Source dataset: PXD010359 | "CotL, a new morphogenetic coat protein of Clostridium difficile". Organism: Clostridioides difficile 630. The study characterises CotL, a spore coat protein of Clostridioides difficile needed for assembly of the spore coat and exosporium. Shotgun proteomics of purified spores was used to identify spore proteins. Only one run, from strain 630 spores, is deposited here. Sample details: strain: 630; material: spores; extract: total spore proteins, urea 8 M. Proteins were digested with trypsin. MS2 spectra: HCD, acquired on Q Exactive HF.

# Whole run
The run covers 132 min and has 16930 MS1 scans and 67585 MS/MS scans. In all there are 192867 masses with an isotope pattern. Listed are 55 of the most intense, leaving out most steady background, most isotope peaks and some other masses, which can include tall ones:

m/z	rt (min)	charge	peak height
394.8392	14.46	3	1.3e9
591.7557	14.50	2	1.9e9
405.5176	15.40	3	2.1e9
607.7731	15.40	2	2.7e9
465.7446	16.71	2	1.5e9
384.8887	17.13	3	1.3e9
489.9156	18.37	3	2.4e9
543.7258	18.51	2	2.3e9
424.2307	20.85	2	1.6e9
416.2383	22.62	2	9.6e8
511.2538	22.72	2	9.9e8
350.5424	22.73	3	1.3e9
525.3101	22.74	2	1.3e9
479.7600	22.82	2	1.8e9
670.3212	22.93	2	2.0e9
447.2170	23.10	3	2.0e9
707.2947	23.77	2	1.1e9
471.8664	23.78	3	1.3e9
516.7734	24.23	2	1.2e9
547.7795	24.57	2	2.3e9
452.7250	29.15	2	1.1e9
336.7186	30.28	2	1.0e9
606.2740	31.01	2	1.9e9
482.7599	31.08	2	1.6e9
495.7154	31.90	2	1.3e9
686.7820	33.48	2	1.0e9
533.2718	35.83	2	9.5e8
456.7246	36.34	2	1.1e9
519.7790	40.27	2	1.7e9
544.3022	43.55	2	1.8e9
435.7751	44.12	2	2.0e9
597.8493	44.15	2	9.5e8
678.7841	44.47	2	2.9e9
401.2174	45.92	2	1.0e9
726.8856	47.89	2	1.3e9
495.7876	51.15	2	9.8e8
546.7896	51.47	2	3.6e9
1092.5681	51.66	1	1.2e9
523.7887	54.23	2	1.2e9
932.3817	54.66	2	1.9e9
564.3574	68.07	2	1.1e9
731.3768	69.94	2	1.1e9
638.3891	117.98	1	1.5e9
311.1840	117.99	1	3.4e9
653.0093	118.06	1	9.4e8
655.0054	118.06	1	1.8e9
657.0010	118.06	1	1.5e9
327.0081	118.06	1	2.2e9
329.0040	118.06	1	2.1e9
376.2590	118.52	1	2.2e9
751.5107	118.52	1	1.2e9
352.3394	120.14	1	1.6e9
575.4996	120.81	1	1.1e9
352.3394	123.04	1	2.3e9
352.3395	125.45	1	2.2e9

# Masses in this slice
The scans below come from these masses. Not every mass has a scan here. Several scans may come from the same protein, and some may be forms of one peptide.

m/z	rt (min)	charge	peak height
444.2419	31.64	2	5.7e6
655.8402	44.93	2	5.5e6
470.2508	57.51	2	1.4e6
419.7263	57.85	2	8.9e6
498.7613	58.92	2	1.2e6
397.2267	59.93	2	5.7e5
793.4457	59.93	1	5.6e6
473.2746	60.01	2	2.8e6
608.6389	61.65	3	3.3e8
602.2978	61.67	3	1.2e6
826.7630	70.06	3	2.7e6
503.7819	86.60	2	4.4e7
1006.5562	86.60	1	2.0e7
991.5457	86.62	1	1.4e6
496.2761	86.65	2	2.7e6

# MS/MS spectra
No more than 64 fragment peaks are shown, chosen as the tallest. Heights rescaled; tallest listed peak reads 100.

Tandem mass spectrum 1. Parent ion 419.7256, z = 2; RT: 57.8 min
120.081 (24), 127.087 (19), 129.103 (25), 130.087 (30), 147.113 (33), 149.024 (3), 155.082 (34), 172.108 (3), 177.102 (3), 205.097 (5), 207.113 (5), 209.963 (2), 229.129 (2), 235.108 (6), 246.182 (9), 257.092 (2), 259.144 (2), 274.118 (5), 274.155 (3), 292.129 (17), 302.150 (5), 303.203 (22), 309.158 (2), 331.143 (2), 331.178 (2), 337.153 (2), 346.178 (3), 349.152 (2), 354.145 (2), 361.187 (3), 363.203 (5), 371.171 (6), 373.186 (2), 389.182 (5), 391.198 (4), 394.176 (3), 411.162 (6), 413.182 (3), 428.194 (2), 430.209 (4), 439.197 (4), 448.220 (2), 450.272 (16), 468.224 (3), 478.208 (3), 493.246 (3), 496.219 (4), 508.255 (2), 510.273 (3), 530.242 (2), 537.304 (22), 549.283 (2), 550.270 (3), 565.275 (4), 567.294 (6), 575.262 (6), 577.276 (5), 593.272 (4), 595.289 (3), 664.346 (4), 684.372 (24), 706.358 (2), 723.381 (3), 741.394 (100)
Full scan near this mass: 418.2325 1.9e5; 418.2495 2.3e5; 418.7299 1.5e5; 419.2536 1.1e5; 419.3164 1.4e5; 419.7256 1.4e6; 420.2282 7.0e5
Peak annotations:
741.394: y7
155.082: b2
147.113: y1
130.087: y1-NH3
129.103: y1-H2O
120.081: imm. F
684.372: y6
303.203: y3
537.304: y5
127.087: a2
292.129: int(GFS)
450.272: y4
246.182: y2
235.108: int(FS)
575.262: b6-H2O
371.171: b4-H2O
302.150: b3
389.182: b4
207.113: int(FS-CO)
274.118: int(GFS-H2O)
205.097: int(GF)
439.197: int(GFSF)
593.272: b6
391.198: int(SFGV)
565.275: a6
177.102: int(GF-CO)
723.381: y7-H2O
274.155: a3
361.187: a4
Candidates, best first:
1. PGFSFGVK: 0.99
Source protein: Butyryl-CoA dehydrogenase (bcd2, Q18AQ1)

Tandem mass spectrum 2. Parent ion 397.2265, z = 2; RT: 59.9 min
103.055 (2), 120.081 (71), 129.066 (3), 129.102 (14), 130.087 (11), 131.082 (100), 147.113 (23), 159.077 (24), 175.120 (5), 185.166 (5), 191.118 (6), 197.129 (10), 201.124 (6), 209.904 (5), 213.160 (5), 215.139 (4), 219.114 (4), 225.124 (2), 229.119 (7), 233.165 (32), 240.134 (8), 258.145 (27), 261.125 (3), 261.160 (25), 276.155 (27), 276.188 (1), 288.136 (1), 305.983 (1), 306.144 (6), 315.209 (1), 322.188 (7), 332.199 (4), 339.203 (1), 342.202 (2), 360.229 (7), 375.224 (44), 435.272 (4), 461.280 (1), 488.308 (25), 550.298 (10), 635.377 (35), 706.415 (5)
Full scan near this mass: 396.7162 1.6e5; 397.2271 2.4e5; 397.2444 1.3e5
Peak annotations:
131.082: a2
120.081: imm. F
375.224: y3
635.377: y5
233.165: int(FI-CO)
276.155: y2
258.145: y2-H2O
261.160: int(FI)
488.308: y4
159.077: b2
147.113: y1
129.102: y1-H2O
130.087: y1-NH3
229.119: int(VE)
360.229: int(FIV)
306.144: b3
201.124: int(VE-CO)
191.118: int(AF-CO)
706.415: y6
213.160: int(IV)
185.166: int(IV-CO)
219.114: int(AF)
332.199: int(AFI)
342.202: int(IVE)
288.136: b3-H2O
Candidates, best first:
1. SAFIVEK: 0.99
Source protein: Butyryl-CoA dehydrogenase (bcd2, Q18AQ1)

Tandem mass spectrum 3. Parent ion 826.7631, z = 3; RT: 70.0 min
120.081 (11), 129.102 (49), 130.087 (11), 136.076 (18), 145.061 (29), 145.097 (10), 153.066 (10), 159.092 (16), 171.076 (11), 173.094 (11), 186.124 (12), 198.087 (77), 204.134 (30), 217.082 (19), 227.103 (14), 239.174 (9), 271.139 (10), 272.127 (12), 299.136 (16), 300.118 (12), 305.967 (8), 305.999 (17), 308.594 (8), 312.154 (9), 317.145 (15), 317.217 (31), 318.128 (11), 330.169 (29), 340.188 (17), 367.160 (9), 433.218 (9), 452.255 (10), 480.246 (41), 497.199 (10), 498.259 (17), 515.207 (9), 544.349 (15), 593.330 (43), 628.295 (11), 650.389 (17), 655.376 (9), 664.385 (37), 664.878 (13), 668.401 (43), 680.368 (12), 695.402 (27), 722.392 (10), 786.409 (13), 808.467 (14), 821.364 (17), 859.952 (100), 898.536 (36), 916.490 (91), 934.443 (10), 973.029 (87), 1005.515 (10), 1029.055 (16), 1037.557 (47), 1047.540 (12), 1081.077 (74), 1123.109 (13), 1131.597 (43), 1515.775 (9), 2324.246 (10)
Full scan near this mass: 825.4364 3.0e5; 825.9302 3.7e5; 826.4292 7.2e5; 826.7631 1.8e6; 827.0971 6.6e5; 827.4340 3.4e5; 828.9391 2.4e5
Peak annotations:
859.952: y14 2+
916.490: y15 2+
973.029: y16 2+
198.087: b3-H2O
1081.077: y18 2+
129.102: y1-H2O
1037.557: y17 2+
1131.597: y19 2+
664.385: y11 2+
898.536: y8
317.217: y3
204.134: y2
330.169: int(SEL)
145.061: b2
217.082: int(SE)
299.136: b4-H2O
1029.055: y17-NH3 2+
317.145: b4
544.349: y5
786.409: y13 2+
300.118: int(TSE-H2O)
186.124: y2-H2O
120.081: imm. F
318.128: int(TSE)
628.295: b7-H2O
130.087: y1-NH3
173.094: int(AT)
145.097: int(AT-CO)
515.207: b6-H2O
655.376: y6-H2O
312.154: int(SEL-H2O)
Candidates, best first:
1. GSATSELIFEDC(cam)RIPKENLLGK via the M+1 peak: 0.99
Source protein: Butyryl-CoA dehydrogenase (bcd2, Q18AQ1)

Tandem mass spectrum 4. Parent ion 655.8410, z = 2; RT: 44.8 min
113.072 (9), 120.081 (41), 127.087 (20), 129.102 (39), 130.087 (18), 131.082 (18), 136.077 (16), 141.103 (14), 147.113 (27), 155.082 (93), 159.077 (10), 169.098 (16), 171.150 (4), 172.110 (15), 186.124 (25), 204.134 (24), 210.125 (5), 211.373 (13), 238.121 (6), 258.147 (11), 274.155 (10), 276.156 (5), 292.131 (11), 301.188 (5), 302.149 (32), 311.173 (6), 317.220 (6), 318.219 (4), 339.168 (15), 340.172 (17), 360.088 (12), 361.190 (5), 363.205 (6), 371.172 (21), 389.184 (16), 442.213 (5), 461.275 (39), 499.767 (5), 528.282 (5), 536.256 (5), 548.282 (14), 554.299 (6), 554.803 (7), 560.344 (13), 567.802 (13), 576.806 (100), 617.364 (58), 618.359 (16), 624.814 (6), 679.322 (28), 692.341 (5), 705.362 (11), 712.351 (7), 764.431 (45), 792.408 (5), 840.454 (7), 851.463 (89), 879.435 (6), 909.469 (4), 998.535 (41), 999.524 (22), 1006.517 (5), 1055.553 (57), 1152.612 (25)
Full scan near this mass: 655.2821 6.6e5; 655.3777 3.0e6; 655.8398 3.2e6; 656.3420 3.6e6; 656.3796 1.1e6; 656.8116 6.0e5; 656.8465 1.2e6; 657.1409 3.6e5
Peak annotations:
576.806: y10 2+
155.082: int(PG)
851.463: y7
617.364: y5
1055.553: y9
764.431: y6
120.081: imm. F
998.535: y8
461.275: y3
129.102: y1-H2O
302.149: int(PGF)
147.113: y1
1152.612: y10
127.087: int(PG-CO)
131.082: a2
130.087: y1-NH3
389.184: int(PGFS)
567.802: y10-H2O 2+
560.344: y4
292.131: int(GFS)
258.147: y2-H2O
159.077: b2
238.121: b3-H2O
499.767: y8 2+
528.282: y9 2+
276.156: y2
442.213: b5-H2O
536.256: int(PGFSF)
Candidates, best first:
1. GTPGFSFGVK(cam)EK: 0.75
2. something unlisted: 0.25
Source protein: Butyryl-CoA dehydrogenase (bcd2, Q18AQ1), if the peptide is right

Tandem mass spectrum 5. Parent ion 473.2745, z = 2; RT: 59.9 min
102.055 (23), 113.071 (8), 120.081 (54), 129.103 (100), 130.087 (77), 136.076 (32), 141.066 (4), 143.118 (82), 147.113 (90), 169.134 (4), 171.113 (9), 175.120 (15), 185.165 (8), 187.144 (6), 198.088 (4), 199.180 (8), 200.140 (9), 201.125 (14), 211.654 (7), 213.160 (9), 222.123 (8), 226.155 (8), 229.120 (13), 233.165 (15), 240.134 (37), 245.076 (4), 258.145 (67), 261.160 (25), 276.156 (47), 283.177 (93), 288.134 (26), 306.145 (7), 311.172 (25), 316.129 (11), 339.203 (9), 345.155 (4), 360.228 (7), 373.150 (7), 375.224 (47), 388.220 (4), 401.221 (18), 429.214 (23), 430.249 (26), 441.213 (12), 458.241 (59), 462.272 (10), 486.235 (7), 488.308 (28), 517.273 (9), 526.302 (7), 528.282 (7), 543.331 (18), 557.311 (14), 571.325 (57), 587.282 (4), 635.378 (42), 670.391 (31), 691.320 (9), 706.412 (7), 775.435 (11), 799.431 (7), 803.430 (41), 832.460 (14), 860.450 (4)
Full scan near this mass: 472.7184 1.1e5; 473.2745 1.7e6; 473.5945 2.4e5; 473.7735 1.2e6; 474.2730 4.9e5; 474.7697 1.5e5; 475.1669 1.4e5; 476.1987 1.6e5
Relative to scan 2, the neutral mass is about 152.10 Da heavier. Shared peaks include scan 2's y1, y2, y3, y4, y5 and y6. Moved by the same mass: that scan's b2 to 311.172 (b4 here), b3 to 458.241 (b5 here).
Peak annotations:
129.103: y1-H2O
283.177: a4
147.113: y1
143.118: a2
130.087: y1-NH3
258.145: y2-H2O
458.241: b5
571.325: b6
120.081: imm. F
276.156: y2
375.224: y3
635.378: y5
240.134: b3
670.391: b7
488.308: y4
430.249: a5
288.134: int(S(-h2o)AF)
311.172: b4
261.160: int(FI)
102.055: imm. E
401.221: int(IS(-h2o)AF)
543.331: a6
233.165: int(FI-CO)
201.125: int(VE-CO)
229.120: int(VE)
775.435: y7
171.113: b2
213.160: int(IV)
185.165: int(IV-CO)
113.071: int(S(-h2o)A-CO)
222.123: b3-H2O
360.228: int(FIV)
799.431: b8
706.412: y6
141.066: int(S(-h2o)A)
388.220: y7 2+
Candidates, best first:
1. GIS(-h2o)AFIVEK: 0.90
Source protein: Butyryl-CoA dehydrogenase (bcd2, Q18AQ1)

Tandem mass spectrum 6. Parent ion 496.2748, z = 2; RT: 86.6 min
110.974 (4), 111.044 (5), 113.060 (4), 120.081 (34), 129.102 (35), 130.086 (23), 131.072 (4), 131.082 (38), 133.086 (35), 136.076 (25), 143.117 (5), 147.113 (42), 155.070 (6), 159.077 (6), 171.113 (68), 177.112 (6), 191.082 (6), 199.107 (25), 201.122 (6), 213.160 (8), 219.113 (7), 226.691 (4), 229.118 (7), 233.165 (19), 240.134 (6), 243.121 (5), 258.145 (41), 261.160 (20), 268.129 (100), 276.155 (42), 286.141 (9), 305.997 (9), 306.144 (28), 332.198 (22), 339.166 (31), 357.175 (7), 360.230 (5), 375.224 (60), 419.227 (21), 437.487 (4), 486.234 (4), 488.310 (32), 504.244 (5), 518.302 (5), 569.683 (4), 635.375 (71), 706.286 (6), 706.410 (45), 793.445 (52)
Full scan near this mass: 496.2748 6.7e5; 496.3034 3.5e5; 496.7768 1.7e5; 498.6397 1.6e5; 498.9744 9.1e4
Compared with scan 5, the neutral mass is about 46.00 Da heavier. Recurring here: scan 5's y1, y2, y3, y4, y5 and y6. Moved by the same mass: that scan's b3 to 286.141, b4 to 357.175, b5 to 504.244.
Peak annotations:
268.129: b3-H2O
635.375: y5
171.113: a2
375.224: y3
793.445: y7
706.410: y6
276.155: y2
147.113: y1
258.145: a3
131.082: int(SA-CO)
129.102: y1-H2O
120.081: imm. F
488.310: y4
339.166: b4-H2O
306.144: int(SAF)
199.107: b2
130.086: y1-NH3
332.198: int(AFI)
419.227: int(ISAF)
261.160: int(FI)
233.165: int(FI-CO)
286.141: b3
213.160: int(IV)
229.118: int(VE)
219.113: int(AF)
357.175: b4
159.077: int(SA)
201.122: int(IS)
504.244: b5
360.230: int(FIV)
486.234: b5-H2O
Candidates, best first:
1. (fo)-GISAFIVEK: 0.90
Source protein: Butyryl-CoA dehydrogenase (bcd2, Q18AQ1)

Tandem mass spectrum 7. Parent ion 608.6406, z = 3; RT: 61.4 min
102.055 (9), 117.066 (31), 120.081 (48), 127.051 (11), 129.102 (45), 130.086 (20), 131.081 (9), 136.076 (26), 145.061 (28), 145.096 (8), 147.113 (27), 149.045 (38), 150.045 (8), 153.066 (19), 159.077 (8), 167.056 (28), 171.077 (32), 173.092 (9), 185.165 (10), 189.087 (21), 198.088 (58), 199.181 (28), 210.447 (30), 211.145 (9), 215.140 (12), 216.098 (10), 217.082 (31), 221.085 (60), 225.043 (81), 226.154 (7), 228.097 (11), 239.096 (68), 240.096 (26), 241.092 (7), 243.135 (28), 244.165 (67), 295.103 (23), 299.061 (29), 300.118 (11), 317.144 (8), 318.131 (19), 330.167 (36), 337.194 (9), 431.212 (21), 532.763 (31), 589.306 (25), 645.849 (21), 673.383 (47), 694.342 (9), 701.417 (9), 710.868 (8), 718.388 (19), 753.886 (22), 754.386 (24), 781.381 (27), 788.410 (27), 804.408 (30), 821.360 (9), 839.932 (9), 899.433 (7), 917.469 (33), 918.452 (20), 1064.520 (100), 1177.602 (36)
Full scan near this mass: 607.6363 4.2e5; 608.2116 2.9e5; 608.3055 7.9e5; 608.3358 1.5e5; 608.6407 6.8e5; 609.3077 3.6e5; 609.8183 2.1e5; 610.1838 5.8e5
Peak annotations:
1064.520: y8
244.165: y2
198.088: b3-H2O
120.081: imm. F
673.383: y5
129.102: y1-H2O
330.167: int(SEL)
1177.602: y9
171.077: int(TS-H2O)
117.066: a2
532.763: y8 2+
217.082: int(SE)
804.408: y13 2+
243.135: int(EL)
145.061: b2
788.410: y6
147.113: y1
589.306: y9 2+
754.386: y12 2+ isotope
753.886: y12 2+
431.212: int(TSEL)
189.087: int(TS)
645.849: y10 2+
130.086: y1-NH3
318.131: int(TSE)
215.140: int(EL-CO)
127.051: b2-H2O
300.118: int(TSE-H2O)
216.098: b3
211.145: int(IP)
131.081: int(SA-CO)
337.194: y5 2+
839.932: y14 2+
102.055: imm. E
173.092: int(AT)
317.144: b4
159.077: int(SA)
145.096: int(AT-CO)
226.154: y2-H2O
899.433: y7-H2O
Candidates, best first:
1. GSATSELIFEDC(cam)RIPK via the M+1 peak: 0.99
Source protein: Butyryl-CoA dehydrogenase (bcd2, Q18AQ1)

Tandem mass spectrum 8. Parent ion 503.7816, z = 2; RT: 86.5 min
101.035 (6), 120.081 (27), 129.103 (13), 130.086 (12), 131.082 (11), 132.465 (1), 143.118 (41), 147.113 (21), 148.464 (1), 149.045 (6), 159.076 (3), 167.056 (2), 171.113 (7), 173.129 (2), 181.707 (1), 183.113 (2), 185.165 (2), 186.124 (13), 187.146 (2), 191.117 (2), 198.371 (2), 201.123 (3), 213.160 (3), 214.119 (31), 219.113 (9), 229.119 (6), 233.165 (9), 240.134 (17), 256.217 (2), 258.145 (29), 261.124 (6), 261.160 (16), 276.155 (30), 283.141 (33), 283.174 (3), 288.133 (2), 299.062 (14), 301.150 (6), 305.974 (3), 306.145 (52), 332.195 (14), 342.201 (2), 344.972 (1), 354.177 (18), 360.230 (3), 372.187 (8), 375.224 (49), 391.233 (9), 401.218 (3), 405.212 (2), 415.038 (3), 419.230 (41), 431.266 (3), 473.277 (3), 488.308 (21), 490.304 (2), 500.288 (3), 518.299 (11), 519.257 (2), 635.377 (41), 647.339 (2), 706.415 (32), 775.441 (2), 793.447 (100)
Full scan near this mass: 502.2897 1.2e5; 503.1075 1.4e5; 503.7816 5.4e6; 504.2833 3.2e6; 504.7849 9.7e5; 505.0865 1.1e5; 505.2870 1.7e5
Against scan 6, this peptide measures about 15.01 Da heavier. Shared peaks include that scan's y1, y2, y3, y4, y5, y6 and y7. Moved by the same mass: scan 6's b2 to 214.119, b3 to 301.150, b4 to 372.187, b5 to 519.257.
Peak annotations:
793.447: y7
306.145: int(SAF)
375.224: y3
635.377: y5
419.230: int(ISAF)
283.141: b3-H2O
706.415: y6
214.119: b2
276.155: y2
258.145: y2-H2O
120.081: imm. F
488.308: y4
147.113: y1
354.177: b4-H2O
261.160: int(FI)
332.195: int(AFI)
186.124: a2
129.103: y1-H2O
130.086: y1-NH3
131.082: int(SA-CO)
219.113: int(AF)
233.165: int(FI-CO)
372.187: b4
101.035: b1
301.150: b3
229.119: int(VE)
213.160: int(IV)
360.230: int(FIV)
201.123: int(IS)
431.266: int(AFIV)
159.076: int(SA)
775.441: y7-H2O
185.165: int(IV-CO)
288.133: int(SAF-H2O)
183.113: int(IS-H2O)
519.257: b5
191.117: int(AF-CO)
173.129: int(IS-CO)
342.201: int(IVE)
Candidates, best first:
1. (carb)-GISAFIVEK: 0.85
2. something unlisted: 0.15
Source protein: Butyryl-CoA dehydrogenase (bcd2, Q18AQ1)

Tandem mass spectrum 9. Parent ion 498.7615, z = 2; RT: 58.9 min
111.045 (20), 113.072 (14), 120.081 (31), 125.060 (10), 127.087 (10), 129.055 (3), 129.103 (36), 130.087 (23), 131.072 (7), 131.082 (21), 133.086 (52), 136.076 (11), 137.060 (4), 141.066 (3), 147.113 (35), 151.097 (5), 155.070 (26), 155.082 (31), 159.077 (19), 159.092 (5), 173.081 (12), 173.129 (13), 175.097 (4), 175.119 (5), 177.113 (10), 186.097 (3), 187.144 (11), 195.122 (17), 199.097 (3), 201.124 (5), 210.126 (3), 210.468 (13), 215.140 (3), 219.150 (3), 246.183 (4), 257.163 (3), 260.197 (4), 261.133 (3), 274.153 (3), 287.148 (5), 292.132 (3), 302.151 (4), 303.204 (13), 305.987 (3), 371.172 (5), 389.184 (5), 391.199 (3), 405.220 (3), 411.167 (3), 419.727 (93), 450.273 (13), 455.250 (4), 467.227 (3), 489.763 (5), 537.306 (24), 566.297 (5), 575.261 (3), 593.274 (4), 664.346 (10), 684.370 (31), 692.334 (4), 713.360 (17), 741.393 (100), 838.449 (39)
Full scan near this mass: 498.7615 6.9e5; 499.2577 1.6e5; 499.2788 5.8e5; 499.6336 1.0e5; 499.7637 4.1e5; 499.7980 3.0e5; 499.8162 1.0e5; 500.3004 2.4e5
Compared with scan 1, the neutral mass is about 158.07 Da heavier. Recurring here: that scan's y1, y2, y3, y4, y5, y6 and y7.
Peak annotations:
741.393: y7
419.727: y8 2+
838.449: y8
129.103: y1-H2O
147.113: y1
684.370: y6
120.081: imm. F
155.082: int(PG)
537.306: y5
130.087: y1-NH3
131.082: a2
159.077: b2
450.273: y4
303.204: y3
127.087: int(PG-CO)
389.184: int(PGFS)
489.763: parent-H2O 2+
593.274: int(PGFSFG)
302.151: int(PGF)
246.183: y2
292.132: int(GFS)
141.066: b2-H2O
391.199: int(SFGV)
Candidates, best first:
1. GTPGFSFGVK: 0.99
Source protein: Butyryl-CoA dehydrogenase (bcd2, Q18AQ1)

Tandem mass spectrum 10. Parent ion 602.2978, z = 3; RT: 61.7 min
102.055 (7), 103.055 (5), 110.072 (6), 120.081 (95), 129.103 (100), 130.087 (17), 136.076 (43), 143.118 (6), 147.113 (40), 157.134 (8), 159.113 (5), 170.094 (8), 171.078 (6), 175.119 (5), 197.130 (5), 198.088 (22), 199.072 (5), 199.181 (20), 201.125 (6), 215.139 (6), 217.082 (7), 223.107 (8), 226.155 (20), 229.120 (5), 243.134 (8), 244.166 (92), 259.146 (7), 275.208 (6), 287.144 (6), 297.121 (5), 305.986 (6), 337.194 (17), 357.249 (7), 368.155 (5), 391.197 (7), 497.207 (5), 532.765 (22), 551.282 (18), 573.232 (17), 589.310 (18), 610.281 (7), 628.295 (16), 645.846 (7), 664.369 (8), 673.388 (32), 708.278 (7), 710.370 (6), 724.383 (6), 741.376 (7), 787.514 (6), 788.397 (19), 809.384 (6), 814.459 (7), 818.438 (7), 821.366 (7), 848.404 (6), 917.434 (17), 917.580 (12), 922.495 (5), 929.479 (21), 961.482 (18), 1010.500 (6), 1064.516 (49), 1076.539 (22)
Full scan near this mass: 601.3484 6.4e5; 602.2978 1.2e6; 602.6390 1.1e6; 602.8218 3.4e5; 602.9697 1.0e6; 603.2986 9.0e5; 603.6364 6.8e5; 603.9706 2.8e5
Peak annotations:
129.103: y1-H2O
120.081: imm. F
244.166: y2
1064.516: y8
147.113: y1
673.388: y5
198.088: b3-H2O
532.765: y8 2+
226.155: y2-H2O
788.397: y6
589.310: y9 2+
130.087: y1-NH3
337.194: y5 2+
628.295: b7
243.134: int(EL)
610.281: b7-H2O
645.846: y10 2+
741.376: b8
357.249: y3
102.055: imm. E
215.139: int(EL-CO)
171.078: int(TS(-h2o))
710.370: y11 2+
199.072: int(S(-h2o)E)
497.207: b6-H2O
368.155: b5-H2O
Candidates, best first:
1. GSATS(-h2o)ELIFEDC(cam)RIPK: 0.45
2. GSAT(-h2o)SELIFEDC(cam)RIPK: 0.30
3. GS(-h2o)ATSELIFEDC(cam)RIPK: 0.15
Source protein: Butyryl-CoA dehydrogenase (bcd2, Q18AQ1)

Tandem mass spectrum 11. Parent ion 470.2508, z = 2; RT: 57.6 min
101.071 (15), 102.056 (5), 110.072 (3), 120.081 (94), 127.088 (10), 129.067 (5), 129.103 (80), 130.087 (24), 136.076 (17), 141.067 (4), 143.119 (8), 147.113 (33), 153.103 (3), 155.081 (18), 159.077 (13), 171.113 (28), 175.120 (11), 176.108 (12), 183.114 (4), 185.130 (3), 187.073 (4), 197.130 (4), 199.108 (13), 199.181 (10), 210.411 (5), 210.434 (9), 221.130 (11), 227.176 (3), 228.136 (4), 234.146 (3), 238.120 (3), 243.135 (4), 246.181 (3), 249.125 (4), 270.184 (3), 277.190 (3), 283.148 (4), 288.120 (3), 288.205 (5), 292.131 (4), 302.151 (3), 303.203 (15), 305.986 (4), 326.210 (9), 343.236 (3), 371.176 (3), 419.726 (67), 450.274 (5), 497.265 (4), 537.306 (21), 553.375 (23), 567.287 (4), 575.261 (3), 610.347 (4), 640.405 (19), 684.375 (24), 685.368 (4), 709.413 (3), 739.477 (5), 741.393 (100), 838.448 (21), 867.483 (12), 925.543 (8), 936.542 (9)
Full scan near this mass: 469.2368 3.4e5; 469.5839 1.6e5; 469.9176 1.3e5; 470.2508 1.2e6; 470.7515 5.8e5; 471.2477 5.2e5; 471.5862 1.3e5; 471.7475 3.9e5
Compared with scan 9, this peptide measures about 57.02 Da lighter. The peaks in common include that scan's y2, y3, y4, y5, y6, y7, y8 and y8 2+.
Peak annotations:
741.393: y7
120.081: imm. F
129.103: y1-H2O
419.726: y8 2+
147.113: y1
171.113: a2
130.087: y1-NH3
684.375: y6
838.448: y8
537.306: y5
155.081: int(PG)
303.203: y3
199.108: b2
127.088: int(PG-CO)
450.274: y4
292.131: int(GFS)
228.136: a3
238.120: b3-H2O
302.151: int(PGF)
246.181: y2
Candidates, best first:
1. TPGFSFGVK: 0.99
Source protein: Butyryl-CoA dehydrogenase (bcd2, Q18AQ1)

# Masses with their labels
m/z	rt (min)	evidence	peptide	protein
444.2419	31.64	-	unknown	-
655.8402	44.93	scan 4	GTPGFSFGVK(cam)EK (uncertain)	bcd2, if the peptide is right
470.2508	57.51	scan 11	TPGFSFGVK	bcd2
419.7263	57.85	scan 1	PGFSFGVK	bcd2
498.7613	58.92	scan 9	GTPGFSFGVK	bcd2
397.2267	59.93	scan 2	SAFIVEK	bcd2
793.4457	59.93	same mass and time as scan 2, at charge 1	SAFIVEK	bcd2
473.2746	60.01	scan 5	GIS(-h2o)AFIVEK	bcd2
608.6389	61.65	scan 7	GSATSELIFEDC(cam)RIPK via the M+1 peak	bcd2
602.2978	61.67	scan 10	GSATS(-h2o)ELIFEDC(cam)RIPK (site uncertain)	bcd2
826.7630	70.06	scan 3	GSATSELIFEDC(cam)RIPKENLLGK via the M+1 peak	bcd2
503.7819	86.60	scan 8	(carb)-GISAFIVEK	bcd2
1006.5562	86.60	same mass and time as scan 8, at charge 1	(carb)-GISAFIVEK	bcd2
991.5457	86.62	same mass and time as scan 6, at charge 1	(fo)-GISAFIVEK	bcd2
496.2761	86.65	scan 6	(fo)-GISAFIVEK	bcd2

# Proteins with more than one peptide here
- Scans 1, 2, 3, 5, 6, 7, 8, 9, 10 and 11: 7 peptides of Butyryl-CoA dehydrogenase (bcd2, Q18AQ1). These scans cover residues 179-197 and 205-226 of its 378 residues. Scan 4 may belong here too.